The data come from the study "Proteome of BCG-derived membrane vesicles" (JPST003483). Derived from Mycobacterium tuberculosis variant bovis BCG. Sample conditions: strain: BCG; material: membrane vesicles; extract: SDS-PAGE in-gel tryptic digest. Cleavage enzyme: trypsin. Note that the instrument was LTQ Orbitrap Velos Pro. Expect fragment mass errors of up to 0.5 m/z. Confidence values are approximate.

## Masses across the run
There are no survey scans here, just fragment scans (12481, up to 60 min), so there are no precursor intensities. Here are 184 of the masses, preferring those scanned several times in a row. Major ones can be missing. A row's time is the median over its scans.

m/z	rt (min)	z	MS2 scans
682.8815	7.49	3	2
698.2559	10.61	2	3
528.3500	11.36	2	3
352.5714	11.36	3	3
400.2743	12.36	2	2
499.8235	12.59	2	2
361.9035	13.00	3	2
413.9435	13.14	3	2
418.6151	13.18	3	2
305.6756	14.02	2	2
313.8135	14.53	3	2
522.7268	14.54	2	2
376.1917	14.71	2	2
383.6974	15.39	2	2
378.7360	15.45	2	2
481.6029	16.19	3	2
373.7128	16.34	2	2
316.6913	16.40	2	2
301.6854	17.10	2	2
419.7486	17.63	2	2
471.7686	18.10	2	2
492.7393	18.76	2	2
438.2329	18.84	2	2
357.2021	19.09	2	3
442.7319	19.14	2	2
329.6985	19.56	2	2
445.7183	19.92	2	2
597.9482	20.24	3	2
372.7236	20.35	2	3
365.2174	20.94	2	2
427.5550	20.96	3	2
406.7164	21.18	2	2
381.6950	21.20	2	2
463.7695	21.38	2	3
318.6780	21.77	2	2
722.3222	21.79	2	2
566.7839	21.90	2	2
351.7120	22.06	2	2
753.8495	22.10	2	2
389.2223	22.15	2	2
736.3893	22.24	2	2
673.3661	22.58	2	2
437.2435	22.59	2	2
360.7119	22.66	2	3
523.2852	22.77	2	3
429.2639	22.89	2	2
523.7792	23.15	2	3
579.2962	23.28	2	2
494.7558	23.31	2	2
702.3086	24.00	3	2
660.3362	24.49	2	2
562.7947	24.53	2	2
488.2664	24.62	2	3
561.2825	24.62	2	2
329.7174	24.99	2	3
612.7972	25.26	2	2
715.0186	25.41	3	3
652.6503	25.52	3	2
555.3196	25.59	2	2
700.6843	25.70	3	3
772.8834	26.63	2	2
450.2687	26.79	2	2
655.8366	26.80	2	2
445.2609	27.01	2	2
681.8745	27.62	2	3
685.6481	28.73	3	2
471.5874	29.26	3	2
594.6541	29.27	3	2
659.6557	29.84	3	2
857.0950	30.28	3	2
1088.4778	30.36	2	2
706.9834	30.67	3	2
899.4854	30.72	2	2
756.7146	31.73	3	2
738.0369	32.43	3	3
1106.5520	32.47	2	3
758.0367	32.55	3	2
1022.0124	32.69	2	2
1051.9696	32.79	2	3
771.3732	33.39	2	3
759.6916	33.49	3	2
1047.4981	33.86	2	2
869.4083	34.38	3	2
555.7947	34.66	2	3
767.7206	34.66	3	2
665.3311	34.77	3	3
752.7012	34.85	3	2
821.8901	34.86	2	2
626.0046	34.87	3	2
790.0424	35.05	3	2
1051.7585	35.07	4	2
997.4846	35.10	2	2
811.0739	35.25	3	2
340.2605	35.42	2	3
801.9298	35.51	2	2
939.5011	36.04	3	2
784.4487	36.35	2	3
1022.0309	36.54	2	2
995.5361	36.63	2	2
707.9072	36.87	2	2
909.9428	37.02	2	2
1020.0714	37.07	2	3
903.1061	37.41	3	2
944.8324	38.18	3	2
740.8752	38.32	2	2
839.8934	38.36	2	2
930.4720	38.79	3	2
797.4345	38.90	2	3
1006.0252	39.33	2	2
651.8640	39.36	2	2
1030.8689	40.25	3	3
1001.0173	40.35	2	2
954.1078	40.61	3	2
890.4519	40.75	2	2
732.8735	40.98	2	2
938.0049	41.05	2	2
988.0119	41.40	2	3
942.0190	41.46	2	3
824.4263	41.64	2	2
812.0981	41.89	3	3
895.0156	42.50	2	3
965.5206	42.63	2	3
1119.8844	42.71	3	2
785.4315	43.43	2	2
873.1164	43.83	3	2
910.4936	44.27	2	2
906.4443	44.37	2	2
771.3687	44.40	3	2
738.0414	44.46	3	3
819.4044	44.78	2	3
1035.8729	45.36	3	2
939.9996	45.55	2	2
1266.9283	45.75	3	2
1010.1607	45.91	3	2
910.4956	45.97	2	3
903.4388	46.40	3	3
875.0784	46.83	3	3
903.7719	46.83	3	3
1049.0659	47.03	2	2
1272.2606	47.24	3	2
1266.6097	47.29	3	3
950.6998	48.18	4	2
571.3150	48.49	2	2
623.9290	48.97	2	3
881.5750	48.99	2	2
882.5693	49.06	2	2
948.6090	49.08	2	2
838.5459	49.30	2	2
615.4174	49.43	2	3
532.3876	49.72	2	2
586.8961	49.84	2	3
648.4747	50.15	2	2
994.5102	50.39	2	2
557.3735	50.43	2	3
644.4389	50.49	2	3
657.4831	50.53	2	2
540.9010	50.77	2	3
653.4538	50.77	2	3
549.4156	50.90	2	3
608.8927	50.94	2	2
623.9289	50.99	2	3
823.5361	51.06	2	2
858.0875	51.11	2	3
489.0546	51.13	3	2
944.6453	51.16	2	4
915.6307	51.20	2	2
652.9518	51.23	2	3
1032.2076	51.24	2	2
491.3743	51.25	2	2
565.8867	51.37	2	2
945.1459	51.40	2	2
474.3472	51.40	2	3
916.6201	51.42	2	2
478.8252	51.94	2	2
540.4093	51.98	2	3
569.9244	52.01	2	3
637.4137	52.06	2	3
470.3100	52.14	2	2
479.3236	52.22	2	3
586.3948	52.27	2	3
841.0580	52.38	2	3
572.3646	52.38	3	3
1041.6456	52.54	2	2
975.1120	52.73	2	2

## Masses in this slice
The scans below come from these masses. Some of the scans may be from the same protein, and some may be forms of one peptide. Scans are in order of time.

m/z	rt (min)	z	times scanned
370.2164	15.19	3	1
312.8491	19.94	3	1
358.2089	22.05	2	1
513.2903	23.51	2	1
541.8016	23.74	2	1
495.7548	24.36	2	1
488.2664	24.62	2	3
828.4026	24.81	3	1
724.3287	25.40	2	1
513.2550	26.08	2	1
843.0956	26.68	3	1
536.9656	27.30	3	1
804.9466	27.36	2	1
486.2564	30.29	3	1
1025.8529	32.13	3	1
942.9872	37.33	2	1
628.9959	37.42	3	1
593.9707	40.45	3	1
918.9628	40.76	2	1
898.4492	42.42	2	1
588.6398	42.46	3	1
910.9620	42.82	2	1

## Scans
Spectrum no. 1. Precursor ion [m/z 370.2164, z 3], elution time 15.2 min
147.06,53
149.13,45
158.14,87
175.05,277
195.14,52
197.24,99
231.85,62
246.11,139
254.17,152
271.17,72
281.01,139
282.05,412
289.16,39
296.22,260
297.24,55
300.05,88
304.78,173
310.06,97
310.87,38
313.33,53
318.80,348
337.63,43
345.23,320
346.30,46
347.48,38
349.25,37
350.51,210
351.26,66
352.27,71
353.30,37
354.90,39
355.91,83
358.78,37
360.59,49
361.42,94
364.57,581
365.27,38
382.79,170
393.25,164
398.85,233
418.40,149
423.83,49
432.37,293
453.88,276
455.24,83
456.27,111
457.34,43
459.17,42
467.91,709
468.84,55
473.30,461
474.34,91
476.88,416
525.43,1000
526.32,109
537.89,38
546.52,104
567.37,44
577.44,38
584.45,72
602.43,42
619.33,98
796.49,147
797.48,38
Assignment: RRPPEQVAR
Est. probability: 99%
Competing matches: n/a
Source protein: Probable peptidoglycan biosynthesis protein MviN (mviN, P9WJK3)
Peak labels: 467.91: b8++; 364.57: parent-H2O+++; 473.30: y4+; 476.88: y8++; 318.80: b5++; 345.23: y3+; 432.37: b7++; 175.05: y1+; 296.22: b2-NH3+; 398.85: y7++; 350.51: y6++; 382.79: b6++; 393.25: b3-NH3+; 254.17: b4++; 796.49: y7+; 246.11: y2+; 456.27: y4-NH3+; 619.33: b5-NH3+; 474.34: y4+ iso1; 158.14: y1-NH3+; 313.33: b2+; 457.34: y4-NH3+ iso1; 602.43: y5+; 797.48: y7+ iso1

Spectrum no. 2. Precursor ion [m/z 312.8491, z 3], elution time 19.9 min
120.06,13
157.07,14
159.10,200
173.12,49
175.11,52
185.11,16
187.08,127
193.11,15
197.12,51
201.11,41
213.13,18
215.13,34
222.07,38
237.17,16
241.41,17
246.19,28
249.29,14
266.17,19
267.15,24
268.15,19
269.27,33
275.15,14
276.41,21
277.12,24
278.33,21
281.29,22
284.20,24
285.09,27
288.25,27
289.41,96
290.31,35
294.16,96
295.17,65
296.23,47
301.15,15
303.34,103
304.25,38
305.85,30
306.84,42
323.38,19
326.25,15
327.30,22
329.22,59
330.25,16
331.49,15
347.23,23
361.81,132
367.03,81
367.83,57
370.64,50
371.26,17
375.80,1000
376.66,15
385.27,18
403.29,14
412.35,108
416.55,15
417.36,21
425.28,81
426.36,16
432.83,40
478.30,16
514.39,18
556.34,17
Assignment: SVVHEPIR
Est. probability: 95%
Competing matches: n/a
Source protein: Probable peptidoglycan biosynthesis protein MviN (mviN, P9WJK3)
Peak labels: 375.80: y6++; 159.10: a2+; 187.08: b2+; 425.28: y7++; 175.11: y1+; 288.25: y2+

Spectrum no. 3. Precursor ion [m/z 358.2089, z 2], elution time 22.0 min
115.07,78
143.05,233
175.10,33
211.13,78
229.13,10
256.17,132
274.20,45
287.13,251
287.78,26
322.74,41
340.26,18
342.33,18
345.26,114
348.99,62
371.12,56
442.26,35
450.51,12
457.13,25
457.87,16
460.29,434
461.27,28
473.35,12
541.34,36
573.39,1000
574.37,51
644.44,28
Assignment: AALDAVR
Est. probability: 99%
Competing matches: n/a
Source protein: Probable peptidoglycan biosynthesis protein MviN (mviN, P9WJK3) (or a close relative)
Peak labels: 573.39: y5+; 460.29: y4+; 287.13: y5++; 143.05: b2+; 256.17: b3+; 345.26: y3+; 115.07: a2+; 371.12: b4+; 574.37: y5+ iso1; 274.20: y2+; 322.74: y6++; 541.34: b6+; 175.10: y1+; 644.44: y6+; 461.27: y4+ iso1

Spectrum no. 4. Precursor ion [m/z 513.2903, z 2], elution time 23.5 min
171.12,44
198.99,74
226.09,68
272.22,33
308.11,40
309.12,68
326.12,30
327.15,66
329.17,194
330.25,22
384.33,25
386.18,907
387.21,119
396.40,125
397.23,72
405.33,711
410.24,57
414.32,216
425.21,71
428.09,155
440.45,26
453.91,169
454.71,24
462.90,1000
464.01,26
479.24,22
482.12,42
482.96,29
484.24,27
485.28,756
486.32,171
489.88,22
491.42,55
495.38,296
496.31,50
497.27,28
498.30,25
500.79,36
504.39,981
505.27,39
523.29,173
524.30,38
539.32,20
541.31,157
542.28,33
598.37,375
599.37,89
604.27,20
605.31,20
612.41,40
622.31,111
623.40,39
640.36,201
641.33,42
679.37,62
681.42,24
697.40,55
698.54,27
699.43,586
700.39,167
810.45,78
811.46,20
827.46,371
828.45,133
Assignment: TPQTLVGGPR
Est. probability: 99%
Competing matches: n/a
Source protein: Isocitrate lyase 2 (icl2, Q8VJU4) (or a close relative)
Peak labels: 462.90: y9++; 504.39: parent-H2O++; 386.18: y4+; 485.28: y5+; 405.33: y8-H2O++; 699.43: y7+; 598.37: y6+; 827.46: y8+; 414.32: y8++; 640.36: b6+; 329.17: y3+; 523.29: b5-H2O+; 486.32: y5+ iso1; 453.91: y9-H2O++; 700.39: y7+ iso1; 541.31: b5+; 428.09: b4+; 828.45: y8+ iso1; 387.21: y4+ iso1; 622.31: b6-H2O+; 599.37: y6+ iso1; 810.45: y8-NH3+; 309.12: b3-H2O+; 327.15: b3+; 679.37: b7-H2O+; 410.24: b4-H2O+; 697.40: b7+; 171.12: a2+; 641.33: b6+ iso1; 612.41: a6+; 542.28: b5+ iso1; 272.22: y2+; 698.54: b7+ iso1; 681.42: y7-H2O+; 811.46: y8-NH3+ iso1

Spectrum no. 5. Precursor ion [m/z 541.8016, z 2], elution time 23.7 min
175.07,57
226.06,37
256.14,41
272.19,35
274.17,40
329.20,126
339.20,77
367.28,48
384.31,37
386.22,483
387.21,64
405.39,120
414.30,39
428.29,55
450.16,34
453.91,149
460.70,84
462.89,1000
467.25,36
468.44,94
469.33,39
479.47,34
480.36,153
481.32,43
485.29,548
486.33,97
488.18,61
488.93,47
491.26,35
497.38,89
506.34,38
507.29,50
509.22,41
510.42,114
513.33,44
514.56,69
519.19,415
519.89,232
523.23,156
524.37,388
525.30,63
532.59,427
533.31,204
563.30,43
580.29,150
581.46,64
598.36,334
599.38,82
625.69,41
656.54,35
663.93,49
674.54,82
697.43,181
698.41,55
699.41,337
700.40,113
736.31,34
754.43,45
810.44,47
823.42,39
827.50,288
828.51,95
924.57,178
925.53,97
Against scan 4, this peptide measures about 57.02 Da heavier. The peaks in common include scan 4's y2+, y3+, y4+, y6+, y7+, y8+, y8++ and y9++. Moved by the same mass: scan 4's b3+ to 384.31, b6+ to 697.43, b7+ to 754.43.
Assignment: [+57.0215]-TPQTLVGGPR
Est. probability: 80%
Competing matches: none of these, probability 20%
Source protein: Isocitrate lyase 2 (icl2, Q8VJU4) (or a close relative), if the peptide is right
Peak labels: 462.89: y9++; 485.29: y5+ or b4+; 386.22: y4+; 532.59: parent-H2O++; 699.41: y7+; 598.36: y6+; 827.50: y8+; 697.43: b6+; 924.57: y9+; 580.29: b5-H2O+; 453.91: y9-H2O++; 329.20: y3+; 405.39: y8-H2O++; 700.40: y7+ iso1; 925.53: y9+ iso1; 828.51: y8+ iso1; 599.38: y6+ iso1; 581.46: b5-H2O+ iso1; 387.21: y4+ iso1; 175.07: y1+; 698.41: b6+ iso1; 367.28: b3-NH3+; 810.44: y8-NH3+; 754.43: b7+; 256.14: b2+; 414.30: y8++; 384.31: b3+; 272.19: y2+

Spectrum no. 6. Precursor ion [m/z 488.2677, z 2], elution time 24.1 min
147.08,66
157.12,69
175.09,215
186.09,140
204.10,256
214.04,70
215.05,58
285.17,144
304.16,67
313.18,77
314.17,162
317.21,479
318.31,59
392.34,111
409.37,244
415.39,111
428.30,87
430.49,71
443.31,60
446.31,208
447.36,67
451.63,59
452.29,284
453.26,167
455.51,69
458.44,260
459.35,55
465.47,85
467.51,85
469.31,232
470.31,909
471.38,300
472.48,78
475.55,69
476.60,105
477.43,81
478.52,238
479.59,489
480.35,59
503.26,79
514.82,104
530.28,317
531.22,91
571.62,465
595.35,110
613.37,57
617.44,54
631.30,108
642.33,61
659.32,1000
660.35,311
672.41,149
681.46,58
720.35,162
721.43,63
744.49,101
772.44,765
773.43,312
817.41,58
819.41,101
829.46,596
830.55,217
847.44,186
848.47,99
Assignment: RFPEELGK
Est. probability: 99%
Competing matches: n/a
Source protein: Isocitrate lyase 2 (icl2, Q8VJU4) (or a close relative)
Peak labels: 659.32: b5+; 772.44: b6+; 829.46: b7+; 479.59: parent-H2O++; 317.21: y3+; 530.28: b4+; 773.43: b6+ iso1; 660.35: b5+ iso1; 204.10: y2+; 830.55: b7+ iso1; 446.31: y4+; 672.41: y6+; 186.09: y2-H2O+; 415.39: b7++; 631.30: a5+; 819.41: y7+; 531.22: b4+ iso1; 428.30: y4-H2O+; 447.36: y4+ iso1; 304.16: b2+; 147.08: y1+; 642.33: b5-NH3+

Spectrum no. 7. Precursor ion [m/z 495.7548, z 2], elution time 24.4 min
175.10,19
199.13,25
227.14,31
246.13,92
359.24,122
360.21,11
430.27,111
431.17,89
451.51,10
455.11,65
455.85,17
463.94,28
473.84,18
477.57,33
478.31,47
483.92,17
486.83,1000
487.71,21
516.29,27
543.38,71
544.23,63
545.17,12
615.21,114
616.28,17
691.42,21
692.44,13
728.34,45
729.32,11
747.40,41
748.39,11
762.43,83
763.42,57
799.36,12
Assignment: QDGM[+15.9949]LALAR
Est. probability: 99%
Competing matches: n/a
Source protein: Isocitrate lyase 2 (icl2, Q8VJU4) (or a close relative)
Peak labels: 486.83: parent-H2O++; 359.24: y3+; 615.21: b6-NH3+; 430.27: y4+; 246.13: y2+; 543.38: y5+; 728.34: b7-NH3+; 747.40: y7+; 227.14: b2-NH3+; 175.10: y1+; 616.28: b6-NH3+ iso1; 360.21: y3+ iso1; 748.39: y7+ iso1

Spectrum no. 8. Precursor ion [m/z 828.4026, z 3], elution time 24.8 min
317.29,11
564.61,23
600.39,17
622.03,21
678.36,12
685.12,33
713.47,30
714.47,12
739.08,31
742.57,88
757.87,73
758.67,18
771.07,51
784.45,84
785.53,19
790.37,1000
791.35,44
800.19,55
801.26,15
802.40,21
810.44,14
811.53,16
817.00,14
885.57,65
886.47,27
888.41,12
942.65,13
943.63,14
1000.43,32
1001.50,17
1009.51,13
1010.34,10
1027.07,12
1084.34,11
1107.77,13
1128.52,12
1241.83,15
Assignment: DPGPVSRPHPSDLQN[+0.9840]GDLPADAAR
Est. probability: 90%
Competing matches: n/a
Source protein: Probable peptidoglycan biosynthesis protein MviN (mviN, P9WJK3)
Peak labels: 790.37: y23+++; 742.57: b14++; 784.45: y23-H2O+++; 757.87: y22+++; 885.57: y9+; 800.19: b15++; 771.07: y15++; 1000.43: y10+; 739.08: y21+++; 713.47: y7+; 886.47: y9+ iso1; 1001.50: y10+ iso1; 714.47: y7+ iso1

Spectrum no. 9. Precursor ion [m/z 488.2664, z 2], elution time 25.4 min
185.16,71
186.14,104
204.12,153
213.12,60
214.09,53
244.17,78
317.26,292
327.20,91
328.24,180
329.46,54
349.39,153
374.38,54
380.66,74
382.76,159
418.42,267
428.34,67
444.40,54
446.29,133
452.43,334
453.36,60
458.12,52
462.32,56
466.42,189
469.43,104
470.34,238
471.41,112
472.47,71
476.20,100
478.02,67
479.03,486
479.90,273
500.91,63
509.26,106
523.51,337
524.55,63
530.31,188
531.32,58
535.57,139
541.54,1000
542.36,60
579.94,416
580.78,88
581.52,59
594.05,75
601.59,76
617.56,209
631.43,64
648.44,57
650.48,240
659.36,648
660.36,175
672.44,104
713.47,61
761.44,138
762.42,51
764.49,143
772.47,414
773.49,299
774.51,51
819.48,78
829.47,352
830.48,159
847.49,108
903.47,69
The same precursor as scan 6. Shared peaks include that scan's b5+, b6+, b7+, y2+, y3+, y4+, y6+ and y7+.
Assignment: RFPEELGK
Est. probability: 99%
Competing matches: n/a
Source protein: Isocitrate lyase 2 (icl2, Q8VJU4) (or a close relative)
Peak labels: 659.36: b5+; 479.03: parent-H2O++; 772.47: b6+; 829.47: b7+; 317.26: y3+; 530.31: b4+; 660.36: b5+ iso1; 830.48: b7+ iso1; 204.12: y2+; 446.29: y4+; 672.44: y6+; 186.14: y2-H2O+; 819.48: y7+; 428.34: y4-H2O+; 631.43: a5+; 531.32: b4+ iso1

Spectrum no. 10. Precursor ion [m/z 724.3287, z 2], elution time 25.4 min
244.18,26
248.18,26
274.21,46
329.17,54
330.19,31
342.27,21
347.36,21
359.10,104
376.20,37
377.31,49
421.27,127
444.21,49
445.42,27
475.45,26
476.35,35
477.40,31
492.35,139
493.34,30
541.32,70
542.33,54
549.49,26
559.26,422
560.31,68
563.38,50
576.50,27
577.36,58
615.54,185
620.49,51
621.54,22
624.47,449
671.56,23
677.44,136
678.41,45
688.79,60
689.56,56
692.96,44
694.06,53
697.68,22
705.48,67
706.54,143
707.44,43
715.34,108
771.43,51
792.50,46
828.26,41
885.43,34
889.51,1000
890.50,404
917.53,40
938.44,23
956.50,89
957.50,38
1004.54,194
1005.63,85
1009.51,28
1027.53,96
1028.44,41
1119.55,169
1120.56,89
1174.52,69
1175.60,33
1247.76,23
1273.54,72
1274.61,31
Assignment: AEQDDPDGGAAFVR
Est. probability: 99%
Competing matches: n/a
Source protein: Probable peptidoglycan biosynthesis protein MviN (mviN, P9WJK3)
Peak labels: 889.51: y9+; 624.47: y12++; 559.26: b5+; 890.50: y9+ iso1; 1004.54: y10+; 615.54: y12-H2O++; 1119.55: y11+; 492.35: y4+; 677.44: y7+; 421.27: y3+; 715.34: parent-H2O++; 1027.53: b11+; 956.50: b10+; 1120.56: y11+ iso1; 1005.63: y10+ iso1; 1273.54: b13+; 541.32: b5-H2O+; 1174.52: b12+; 329.17: b3+; 620.49: y6+; 771.43: b7+; 563.38: y5+; 444.21: b4+; 274.21: y2+; 792.50: y8+; 678.41: y7+ iso1; 828.26: b8+; 1028.44: b11+ iso1; 957.50: b10+ iso1; 885.43: b9+; 1175.60: b12+ iso1; 1274.61: b13+ iso1; 493.34: y4+ iso1; 1009.51: b11-H2O+; 938.44: b10-H2O+; 1247.76: y12+; 621.54: y6+ iso1

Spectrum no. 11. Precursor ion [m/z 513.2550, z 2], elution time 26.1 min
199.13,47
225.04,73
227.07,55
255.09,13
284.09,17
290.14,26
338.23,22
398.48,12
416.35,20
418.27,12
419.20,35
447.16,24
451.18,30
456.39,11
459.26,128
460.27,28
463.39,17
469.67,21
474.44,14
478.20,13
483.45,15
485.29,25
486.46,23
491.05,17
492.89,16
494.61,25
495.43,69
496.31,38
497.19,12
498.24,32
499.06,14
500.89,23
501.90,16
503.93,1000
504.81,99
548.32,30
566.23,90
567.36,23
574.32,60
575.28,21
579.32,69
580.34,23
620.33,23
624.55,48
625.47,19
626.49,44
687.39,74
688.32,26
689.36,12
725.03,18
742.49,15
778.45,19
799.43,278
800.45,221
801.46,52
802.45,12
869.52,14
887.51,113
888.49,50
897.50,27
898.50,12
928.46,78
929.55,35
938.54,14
Assignment: PEGYYQIR
Est. probability: 98%
Competing matches: n/a
Source protein: Isocitrate lyase 2 (icl2, Q8VJU4) (or a close relative)
Peak labels: 503.93: parent-H2O++; 799.43: y6+; 928.46: y7+; 579.32: y4+; 227.07: b2+; 199.13: a2+; 419.20: a4+; 929.55: y7+ iso1; 290.14: y4++; 447.16: b4+; 580.34: y4+ iso1

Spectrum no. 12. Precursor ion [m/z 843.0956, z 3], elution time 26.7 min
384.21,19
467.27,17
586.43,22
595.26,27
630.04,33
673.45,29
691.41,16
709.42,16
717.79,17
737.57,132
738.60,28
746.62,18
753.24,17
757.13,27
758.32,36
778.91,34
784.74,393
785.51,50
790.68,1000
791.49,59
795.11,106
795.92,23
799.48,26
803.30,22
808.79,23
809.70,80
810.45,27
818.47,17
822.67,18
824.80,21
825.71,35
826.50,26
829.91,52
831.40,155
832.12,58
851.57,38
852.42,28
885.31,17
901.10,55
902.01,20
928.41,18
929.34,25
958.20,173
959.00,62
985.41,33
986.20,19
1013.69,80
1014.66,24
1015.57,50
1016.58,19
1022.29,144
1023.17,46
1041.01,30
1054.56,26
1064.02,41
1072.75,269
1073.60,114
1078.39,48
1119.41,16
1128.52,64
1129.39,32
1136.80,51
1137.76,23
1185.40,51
Assignment: TGPQTQNVLDQSSRPGPVTYPER
Est. probability: 99%
Competing matches: n/a
Source protein: Probable peptidoglycan biosynthesis protein MviN (mviN, P9WJK3)
Peak labels: 790.68: y21+++; 1072.75: y19++; 958.20: y17++; 1022.29: y18++; 737.57: y13++; 795.11: y14++; 901.10: y16++; 1136.80: y20++; 1015.57: y9+; 851.57: y15++; 630.04: y11++; 673.45: y12++; 1054.56: b10+; 1016.58: y9+ iso1

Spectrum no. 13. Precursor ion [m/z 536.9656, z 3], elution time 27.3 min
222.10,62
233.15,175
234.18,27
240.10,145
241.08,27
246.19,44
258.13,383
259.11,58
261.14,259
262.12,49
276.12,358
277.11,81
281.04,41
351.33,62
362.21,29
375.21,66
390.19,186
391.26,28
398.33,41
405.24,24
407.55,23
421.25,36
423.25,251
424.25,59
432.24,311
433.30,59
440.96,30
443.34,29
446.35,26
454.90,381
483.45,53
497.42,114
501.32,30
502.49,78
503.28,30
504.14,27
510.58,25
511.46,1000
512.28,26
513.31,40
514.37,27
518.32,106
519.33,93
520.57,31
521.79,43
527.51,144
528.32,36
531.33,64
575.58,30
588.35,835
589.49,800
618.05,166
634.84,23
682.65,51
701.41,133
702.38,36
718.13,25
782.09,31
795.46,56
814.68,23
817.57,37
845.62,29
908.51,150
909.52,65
Assignment: ALRPDGGQLIGVGEAR
Est. probability: 99%
Competing matches: n/a
Source protein: Probable peptidoglycan biosynthesis protein MviN (mviN, P9WJK3)
Peak labels: 511.46: b10++; 588.35: y6+; 454.90: b9++; 432.24: y4+; 618.05: b13++; 908.51: b9+; 701.41: y7+; 375.21: y3+; 909.52: b9+ iso1; 531.33: y5+; 433.30: y4+ iso1; 795.46: b8+; 246.19: y2+; 398.33: b8++; 421.25: b4-NH3+; 702.38: y7+ iso1; 634.84: y13++

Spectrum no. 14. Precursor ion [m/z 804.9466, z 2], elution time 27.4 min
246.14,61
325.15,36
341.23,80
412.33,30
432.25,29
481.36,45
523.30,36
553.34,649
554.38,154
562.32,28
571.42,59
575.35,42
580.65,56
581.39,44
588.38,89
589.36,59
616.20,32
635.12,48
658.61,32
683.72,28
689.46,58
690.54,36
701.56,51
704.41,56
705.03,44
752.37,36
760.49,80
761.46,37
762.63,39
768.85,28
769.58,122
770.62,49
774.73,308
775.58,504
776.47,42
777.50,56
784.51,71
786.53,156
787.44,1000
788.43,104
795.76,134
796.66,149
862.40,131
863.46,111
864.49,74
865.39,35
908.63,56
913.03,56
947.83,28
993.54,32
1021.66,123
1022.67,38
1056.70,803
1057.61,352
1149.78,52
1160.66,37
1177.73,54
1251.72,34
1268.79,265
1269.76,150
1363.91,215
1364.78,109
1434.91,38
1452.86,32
The same neutral mass as scan 13, at another charge and at about the same time. The peaks in common include that scan's b9+, y2+, y4+, y6+, y7+ and y13++.
Assignment: ALRPDGGQLIGVGEAR
Est. probability: 99%
Competing matches: n/a
Source protein: Probable peptidoglycan biosynthesis protein MviN (mviN, P9WJK3)
Peak labels: 1056.70: y11+; 553.34: b5+; 1057.61: y11+ iso1; 1268.79: y13+; 1363.91: b14+; 554.38: b5+ iso1; 1269.76: y13+ iso1; 1021.66: b10+; 769.58: y15++; 1364.78: b14+ iso1; 588.38: y6+; 341.23: b3+; 246.14: y2+; 571.42: y6-NH3+; 777.50: b8-H2O+; 908.63: b9+; 1177.73: b12+; 1149.78: a12+; 701.56: y7+; 635.12: y13++; 1022.67: b10+ iso1; 1434.91: b15+; 1160.66: b12-NH3+; 1251.72: y13-NH3+; 432.25: y4+

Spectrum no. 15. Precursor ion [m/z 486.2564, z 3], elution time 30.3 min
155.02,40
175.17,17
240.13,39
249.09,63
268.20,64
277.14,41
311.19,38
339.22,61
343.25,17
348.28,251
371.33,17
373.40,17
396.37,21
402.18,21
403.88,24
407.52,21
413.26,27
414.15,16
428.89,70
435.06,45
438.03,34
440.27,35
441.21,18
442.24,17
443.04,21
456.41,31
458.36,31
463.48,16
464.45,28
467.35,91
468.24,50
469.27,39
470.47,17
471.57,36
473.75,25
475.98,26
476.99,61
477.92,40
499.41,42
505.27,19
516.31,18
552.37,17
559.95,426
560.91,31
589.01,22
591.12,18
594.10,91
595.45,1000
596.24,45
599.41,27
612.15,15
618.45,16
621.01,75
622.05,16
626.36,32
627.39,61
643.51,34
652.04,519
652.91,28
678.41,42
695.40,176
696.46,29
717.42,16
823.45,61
Assignment: GPIAFDALREPDR
Est. probability: 99%
Competing matches: n/a
Source protein: Probable peptidoglycan biosynthesis protein MviN (mviN, P9WJK3)
Peak labels: 595.45: y10++; 652.04: y11++; 559.95: y9++; 467.35: y12+++; 268.20: b3+; 339.22: b4+; 155.02: b2+; 240.13: a3+

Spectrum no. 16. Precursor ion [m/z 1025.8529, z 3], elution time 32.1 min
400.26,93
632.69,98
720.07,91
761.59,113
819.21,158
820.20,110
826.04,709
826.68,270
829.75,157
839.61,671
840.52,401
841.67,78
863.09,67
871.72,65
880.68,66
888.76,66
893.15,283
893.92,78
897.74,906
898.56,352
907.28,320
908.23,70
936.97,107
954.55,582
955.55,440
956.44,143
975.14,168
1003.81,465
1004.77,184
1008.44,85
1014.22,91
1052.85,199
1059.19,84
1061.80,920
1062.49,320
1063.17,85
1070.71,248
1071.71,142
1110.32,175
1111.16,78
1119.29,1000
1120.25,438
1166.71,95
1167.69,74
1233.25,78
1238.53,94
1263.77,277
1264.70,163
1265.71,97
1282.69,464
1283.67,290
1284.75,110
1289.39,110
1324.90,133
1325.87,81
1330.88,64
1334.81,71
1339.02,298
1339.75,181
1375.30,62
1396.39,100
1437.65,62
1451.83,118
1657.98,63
Assignment: GPIAFDALREPDRESSAPPDDVQLVPGAR
Est. probability: 90%
Competing matches: n/a
Source protein: Probable peptidoglycan biosynthesis protein MviN (mviN, P9WJK3)
Peak labels: 1119.29: b21++; 1061.80: b20++; 897.74: y17++; 826.04: y23+++; 839.61: y8+; 954.55: y9+; 1003.81: y19++; 1282.69: b12+; 840.52: y8+ iso1; 907.28: b17++; 1339.02: b25++; 1283.67: b12+ iso1; 893.15: b25+++; 1263.77: y12+; 1070.71: b10+; 1110.32: b21-H2O++; 819.21: b15-H2O++ or y16++; 1071.71: b10+ iso1; 1289.39: b24++; 936.97: y26+++; 632.69: y12++; 1166.71: y11+; 1238.53: y23++; 400.26: y4+; 720.07: b13++; 1059.19: y20-H2O++; 1334.81: y13+; 888.76: y17-H2O++; 871.72: b16++

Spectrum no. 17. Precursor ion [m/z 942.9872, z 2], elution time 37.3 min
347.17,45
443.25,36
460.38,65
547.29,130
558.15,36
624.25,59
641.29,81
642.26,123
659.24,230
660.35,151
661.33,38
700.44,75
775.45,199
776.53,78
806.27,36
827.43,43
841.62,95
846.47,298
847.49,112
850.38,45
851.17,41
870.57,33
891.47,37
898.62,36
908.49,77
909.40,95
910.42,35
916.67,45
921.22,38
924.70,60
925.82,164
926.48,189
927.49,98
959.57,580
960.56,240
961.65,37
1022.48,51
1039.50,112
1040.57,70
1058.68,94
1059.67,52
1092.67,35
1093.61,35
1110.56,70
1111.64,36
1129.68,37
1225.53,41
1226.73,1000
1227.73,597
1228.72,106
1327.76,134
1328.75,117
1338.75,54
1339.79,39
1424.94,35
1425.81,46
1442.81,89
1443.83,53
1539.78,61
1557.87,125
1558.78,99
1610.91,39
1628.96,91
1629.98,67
Assignment: NAAADDTPAVLADLSLATR
Est. probability: 99%
Competing matches: n/a
Source protein: Probable peptidoglycan biosynthesis protein MviN (mviN, P9WJK3)
Peak labels: 1226.73: y12+; 1227.73: y12+ iso1; 959.57: y9+; 846.47: y8+; 960.56: y9+ iso1; 659.24: b7+; 775.45: y7+; 926.48: b10+; 1327.76: y13+; 547.29: y5+; 1557.87: y15+; 642.26: b7-NH3+; 1328.75: y13+ iso1; 847.49: y8+ iso1; 1039.50: b11+; 1558.78: y15+ iso1; 927.49: b10+ iso1; 909.40: b10-NH3+; 841.62: y17-H2O++; 1058.68: y10+; 1628.96: y16+; 1442.81: y14+; 641.29: b7-H2O+; 776.53: y7+ iso1; 908.49: b10-H2O+; 1110.56: b12+; 1629.98: y16+ iso1; 460.38: y4+; 1539.78: y15-H2O+; 1338.75: b14+; 1443.83: y14+ iso1; 1059.67: y10+ iso1; 1022.48: b11-NH3+; 850.38: y17++; 347.17: y3+; 827.43: b9+; 1225.53: b13+; 1610.91: y16-H2O+; 1339.79: b14+ iso1; 1129.68: y11+; 558.15: b6+; 910.42: b10-NH3+ iso1; 1092.67: b12-H2O+

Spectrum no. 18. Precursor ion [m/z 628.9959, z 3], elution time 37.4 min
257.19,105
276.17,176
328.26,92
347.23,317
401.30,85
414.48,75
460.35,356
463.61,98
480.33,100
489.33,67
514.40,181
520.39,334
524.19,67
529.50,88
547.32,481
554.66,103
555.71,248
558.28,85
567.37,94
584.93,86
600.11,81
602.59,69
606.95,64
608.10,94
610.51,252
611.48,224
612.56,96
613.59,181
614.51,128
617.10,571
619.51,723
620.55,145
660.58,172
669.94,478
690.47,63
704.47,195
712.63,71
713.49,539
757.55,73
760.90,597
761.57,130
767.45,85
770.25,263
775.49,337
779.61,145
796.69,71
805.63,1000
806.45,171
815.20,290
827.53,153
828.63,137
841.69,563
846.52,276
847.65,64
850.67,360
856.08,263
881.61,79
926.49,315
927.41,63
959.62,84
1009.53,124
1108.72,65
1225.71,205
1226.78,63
The same neutral mass as scan 17, at another charge and at about the same time. Recurring here: that scan's b13+, y3+, y4+, y5+, y7+, y8+, y9+ and y17++.
Assignment: NAAADDTPAVLADLSLATR
Est. probability: 99%
Competing matches: n/a
Source protein: Probable peptidoglycan biosynthesis protein MviN (mviN, P9WJK3)
Peak labels: 805.63: b17++; 760.90: b16-H2O++; 713.49: b15++; 547.32: y5+; 669.94: b14++; 850.67: y17++; 460.35: y4+; 775.49: y7+; 520.39: b11++; 347.23: y3+; 926.49: b10+; 815.20: y16++; 846.52: y8+; 856.08: b18++; 555.71: b12++; 1225.71: b13+; 704.47: b15-H2O++; 613.59: b13++; 276.17: y2+; 660.58: y6+; 827.53: b9+; 779.61: y15++; 257.19: b3+; 480.33: y9++; 328.26: b4+; 558.28: b6+; 959.62: y9+; 414.48: b9++; 757.55: y7-H2O+; 796.69: b17-H2O++; 847.65: y8+ iso1; 927.41: b10+ iso1

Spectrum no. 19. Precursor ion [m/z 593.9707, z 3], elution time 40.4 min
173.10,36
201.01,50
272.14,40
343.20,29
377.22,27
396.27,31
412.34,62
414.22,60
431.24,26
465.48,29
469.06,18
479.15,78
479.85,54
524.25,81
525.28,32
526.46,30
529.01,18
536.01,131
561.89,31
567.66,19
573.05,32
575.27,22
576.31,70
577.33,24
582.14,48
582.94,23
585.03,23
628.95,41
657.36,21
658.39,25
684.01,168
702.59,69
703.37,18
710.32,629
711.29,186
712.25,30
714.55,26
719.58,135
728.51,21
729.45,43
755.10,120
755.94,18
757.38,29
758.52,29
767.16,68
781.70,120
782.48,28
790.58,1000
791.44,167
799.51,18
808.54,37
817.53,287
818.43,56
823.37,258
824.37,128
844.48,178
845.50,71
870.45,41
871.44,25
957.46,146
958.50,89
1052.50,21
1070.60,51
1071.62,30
Assignment: SLAAAPFADILWM[+15.9949]ETK
Est. probability: 99%
Competing matches: n/a
Source protein: Isocitrate lyase 2 (icl2, Q8VJU4) (or a close relative)
Peak labels: 790.58: y14++; 710.32: y5+; 817.53: b15++; 823.37: y6+; 711.29: y5+ iso1; 844.48: b9+; 684.01: y11++; 957.46: b10+; 719.58: y12++; 536.01: b11++; 824.37: y6+ iso1; 781.70: y14-H2O++ or y14-NH3++; 755.10: y13++; 958.50: b10+ iso1; 524.25: y4+; 845.50: b9+ iso1; 414.22: b5+; 1070.60: b11+; 729.45: b8+; 628.95: b12++; 272.14: b3+; 173.10: a2+; 525.28: y4+ iso1; 561.89: y9++; 396.27: b5-H2O+; 1071.62: b11+ iso1; 343.20: b4+; 377.22: y3+; 658.39: b7+

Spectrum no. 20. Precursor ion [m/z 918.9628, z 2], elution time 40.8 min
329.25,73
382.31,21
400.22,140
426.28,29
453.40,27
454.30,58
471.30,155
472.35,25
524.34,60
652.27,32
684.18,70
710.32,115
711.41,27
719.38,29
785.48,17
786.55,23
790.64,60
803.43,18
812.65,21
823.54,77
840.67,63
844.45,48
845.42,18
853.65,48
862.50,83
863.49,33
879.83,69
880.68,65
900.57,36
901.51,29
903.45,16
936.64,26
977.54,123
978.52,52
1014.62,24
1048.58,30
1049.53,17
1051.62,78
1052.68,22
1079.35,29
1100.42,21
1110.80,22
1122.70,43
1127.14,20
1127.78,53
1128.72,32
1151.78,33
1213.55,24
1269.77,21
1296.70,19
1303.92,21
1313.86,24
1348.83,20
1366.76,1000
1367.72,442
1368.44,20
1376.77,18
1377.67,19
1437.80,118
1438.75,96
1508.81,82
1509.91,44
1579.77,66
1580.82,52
Relative to scan 19, this peptide measures about 57.02 Da heavier. The peaks in common include that scan's y4+, y5+, y6+, y12++ and y14++. Moved by the same mass: scan 19's b3+ to 329.25, b4+ to 400.22, b5+ to 471.30, b8+ to 786.55, b9+ to 901.51.
Assignment: [+57.0215]-SLAAAPFADILWM[+15.9949]ETK
Est. probability: 65%
Competing matches: none of these, probability 35%
Source protein: Isocitrate lyase 2 (icl2, Q8VJU4) (or a close relative), if the peptide is right
Peak labels: 1366.76: y11+; 1367.72: y11+ iso1; 471.30: b5+; 400.22: b4+; 1437.80: y12+; 710.32: y5+; 1438.75: y12+ iso1; 1508.81: y13+; 1051.62: y8+; 823.54: y6+; 329.25: b3+; 1579.77: y14+; 790.64: y14++; 524.34: y4+; 454.30: b5-NH3+; 1127.78: b11+; 1580.82: y14+ iso1; 1509.91: y13+ iso1; 1122.70: y9+; 1128.72: b11+ iso1; 719.38: y12++; 901.51: b9+; 453.40: b5-H2O+; 711.41: y5+ iso1; 936.64: y7+; 472.35: b5+ iso1; 1014.62: b10+; 1313.86: b12+; 786.55: b8+; 1052.68: y8+ iso1; 382.31: b4-H2O+; 1269.77: y10+; 1348.83: y11-H2O+

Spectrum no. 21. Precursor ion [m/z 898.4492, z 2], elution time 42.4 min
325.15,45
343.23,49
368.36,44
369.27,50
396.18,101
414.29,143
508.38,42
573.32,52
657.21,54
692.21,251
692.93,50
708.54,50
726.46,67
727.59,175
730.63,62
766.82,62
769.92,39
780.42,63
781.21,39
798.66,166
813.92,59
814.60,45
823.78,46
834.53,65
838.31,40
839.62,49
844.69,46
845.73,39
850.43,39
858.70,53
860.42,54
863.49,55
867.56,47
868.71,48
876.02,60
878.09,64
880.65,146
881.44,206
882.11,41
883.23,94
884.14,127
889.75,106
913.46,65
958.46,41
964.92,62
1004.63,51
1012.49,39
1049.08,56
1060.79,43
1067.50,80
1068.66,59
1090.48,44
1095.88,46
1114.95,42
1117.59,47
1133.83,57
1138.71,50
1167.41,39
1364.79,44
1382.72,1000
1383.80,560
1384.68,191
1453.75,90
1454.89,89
Relative to scan 19, the neutral mass is about 15.99 Da heavier. Shared peaks include scan 19's b4+ and b5+. Moved by the same mass, divided by the ion's charge: scan 19's y5+ to 726.46, y11++ to 692.21, y12++ to 727.59, y14++ to 798.66.
Assignment: SLAAAPFADILW[+31.9898]METK
Est. probability: 60%
Competing matches: SLAAAPFADILWM[+31.9898]ETK, probability 25%
The peaks do not settle the modification site.
Source protein: Isocitrate lyase 2 (icl2, Q8VJU4) (or a close relative)
Peak labels (first sequence): 1382.72: y11+; 1383.80: y11+ iso1; 692.21: y11++; 727.59: y12++; 798.66: y14++; 414.29: b5+; 889.75: parent-H2O++; 396.18: b5-H2O+; 1453.75: y12+; 1454.89: y12+ iso1; 1067.50: y8+; 726.46: y5+; 1068.66: y8+ iso1; 1138.71: y9+; 343.23: b4+; 325.15: b4-H2O+; 1364.79: y11-H2O+; 508.38: y4+

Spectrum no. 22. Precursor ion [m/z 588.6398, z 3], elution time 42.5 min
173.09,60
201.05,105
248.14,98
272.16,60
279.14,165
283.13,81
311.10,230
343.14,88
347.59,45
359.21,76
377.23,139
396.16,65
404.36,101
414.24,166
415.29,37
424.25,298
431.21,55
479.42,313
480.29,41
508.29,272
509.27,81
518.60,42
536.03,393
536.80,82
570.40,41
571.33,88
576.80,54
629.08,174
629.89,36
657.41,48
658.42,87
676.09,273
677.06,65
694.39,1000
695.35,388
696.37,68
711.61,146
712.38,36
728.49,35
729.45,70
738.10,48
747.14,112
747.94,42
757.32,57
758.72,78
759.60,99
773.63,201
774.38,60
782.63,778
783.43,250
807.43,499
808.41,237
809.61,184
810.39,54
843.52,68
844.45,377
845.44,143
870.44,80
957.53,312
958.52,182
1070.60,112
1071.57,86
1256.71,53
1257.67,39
Relative to scan 19, this peptide measures about 15.99 Da lighter. Recurring here: scan 19's b7+, b8+, b9+, b10+, b11+, b11++, b12++ and y3+. Moved by the same mass, divided by the ion's charge: scan 19's y4+ to 508.29, y5+ to 694.39, y6+ to 807.43, y11++ to 676.09, y12++ to 711.61.
Assignment: SLAAAPFADILWMETK
Est. probability: 99%
Competing matches: n/a
Source protein: Isocitrate lyase 2 (icl2, Q8VJU4) (or a close relative)
Peak labels: 694.39: y5+; 782.63: y14++; 807.43: y6+; 536.03: b11++; 695.35: y5+ iso1; 844.45: b9+; 479.42: b10++; 957.53: b10+; 676.09: y11++; 508.29: y4+; 808.41: y6+ iso1; 773.63: y14-H2O++; 958.52: b10+ iso1; 629.08: b12++; 414.24: b5+; 711.61: y12++; 845.44: b9+ iso1; 377.23: y3+; 747.14: y13++; 1070.60: b11+; 201.05: b2+; 404.36: y6++; 248.14: y2+; 343.14: b4+; 658.42: b7+; 1071.57: b11+ iso1; 509.27: y4+ iso1; 359.21: y3-H2O+; 729.45: b8+; 396.16: b5-H2O+; 272.16: b3+; 173.09: a2+; 1256.71: b12+; 347.59: y5++; 1257.67: b12+ iso1; 415.29: b5+ iso1

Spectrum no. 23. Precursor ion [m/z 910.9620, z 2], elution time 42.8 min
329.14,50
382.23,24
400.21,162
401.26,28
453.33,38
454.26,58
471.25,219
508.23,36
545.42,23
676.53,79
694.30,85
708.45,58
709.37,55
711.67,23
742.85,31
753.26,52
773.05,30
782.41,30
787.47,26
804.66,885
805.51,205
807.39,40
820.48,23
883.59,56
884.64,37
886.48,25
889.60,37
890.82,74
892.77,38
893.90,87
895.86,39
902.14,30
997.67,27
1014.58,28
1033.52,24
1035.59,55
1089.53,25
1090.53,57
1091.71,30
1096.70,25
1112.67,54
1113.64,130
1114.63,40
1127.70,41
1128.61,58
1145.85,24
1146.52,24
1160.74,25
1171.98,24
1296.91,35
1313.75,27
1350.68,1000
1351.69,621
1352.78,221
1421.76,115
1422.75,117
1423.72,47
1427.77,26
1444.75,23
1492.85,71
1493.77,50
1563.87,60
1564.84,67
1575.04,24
Compared with scan 22, this peptide measures about 57.01 Da heavier. Shared peaks include that scan's y4+, y5+, y6+ and y14++. Moved by the same mass: scan 22's b3+ to 329.14, b4+ to 400.21, b5+ to 471.25, b10+ to 1014.58, b11+ to 1127.70.
Assignment: [+57.0215]-SLAAAPFADILWMETK
Est. probability: 65%
Competing matches: none of these, probability 35%
Source protein: Isocitrate lyase 2 (icl2, Q8VJU4) (or a close relative), if the peptide is right
Peak labels: 1350.68: y11+; 1351.69: y11+ iso1; 471.25: b5+; 400.21: b4+; 1422.75: y12+ iso1; 1421.76: y12+; 694.30: y5+; 1492.85: y13+; 1564.84: y14+ iso1; 1563.87: y14+; 454.26: b5-NH3+; 883.59: b9-H2O+; 1035.59: y8+; 1493.77: y13+ iso1; 329.14: b3+; 1127.70: b11+; 807.39: y6+; 453.33: b5-H2O+; 884.64: b9-H2O+ iso1; 508.23: y4+; 902.14: parent-H2O++; 782.41: y14++; 1014.58: b10+; 401.26: b4+ iso1; 1313.75: b12+; 1089.53: y9-NH3+; 382.23: b4-H2O+; 1444.75: b13+

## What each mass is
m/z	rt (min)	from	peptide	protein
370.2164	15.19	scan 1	RRPPEQVAR	mviN
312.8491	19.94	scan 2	SVVHEPIR	mviN
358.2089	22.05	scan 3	AALDAVR	mviN (or a close relative)
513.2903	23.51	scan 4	TPQTLVGGPR	icl2 (or a close relative)
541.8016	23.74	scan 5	[+57.0215]-TPQTLVGGPR (uncertain)	icl2 (or a close relative), if the peptide is right
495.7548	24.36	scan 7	QDGM[+15.9949]LALAR	icl2 (or a close relative)
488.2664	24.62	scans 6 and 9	RFPEELGK	icl2 (or a close relative)
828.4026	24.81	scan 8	DPGPVSRPHPSDLQN[+0.9840]GDLPADAAR	mviN
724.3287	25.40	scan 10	AEQDDPDGGAAFVR	mviN
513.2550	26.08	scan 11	PEGYYQIR	icl2 (or a close relative)
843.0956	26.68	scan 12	TGPQTQNVLDQSSRPGPVTYPER	mviN
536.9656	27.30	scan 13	ALRPDGGQLIGVGEAR	mviN
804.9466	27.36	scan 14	ALRPDGGQLIGVGEAR	mviN
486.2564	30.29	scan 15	GPIAFDALREPDR	mviN
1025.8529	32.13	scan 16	GPIAFDALREPDRESSAPPDDVQLVPGAR	mviN
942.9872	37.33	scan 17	NAAADDTPAVLADLSLATR	mviN
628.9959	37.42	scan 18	NAAADDTPAVLADLSLATR	mviN
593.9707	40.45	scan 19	SLAAAPFADILWM[+15.9949]ETK	icl2 (or a close relative)
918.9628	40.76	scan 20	[+57.0215]-SLAAAPFADILWM[+15.9949]ETK (uncertain)	icl2 (or a close relative), if the peptide is right
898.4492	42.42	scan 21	SLAAAPFADILW[+31.9898]METK (site uncertain)	icl2 (or a close relative)
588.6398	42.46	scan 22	SLAAAPFADILWMETK	icl2 (or a close relative)
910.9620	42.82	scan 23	[+57.0215]-SLAAAPFADILWMETK (uncertain)	icl2 (or a close relative), if the peptide is right

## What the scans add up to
- Scans 1, 2, 3, 8, 10, 12, 13, 14, 15, 16, 17 and 18: 10 peptides of Probable peptidoglycan biosynthesis protein MviN (mviN, P9WJK3). These scans cover residues 90-103, 320-338, 463-478, 544-550, 560-582, 592-608 and 652-704 of its 1184 residues. 1 of the peptides could also come from a close relative.
- Scans 4, 6, 7, 9, 11, 19, 21 and 22: 5 peptides of Isocitrate lyase 2 (icl2, Q8VJU4). These scans cover residues 429-436, 446-461, 506-513, 542-550 and 564-573 of its 766 residues. Each could also come from a close relative. Scans 5, 20 and 23 may belong here too.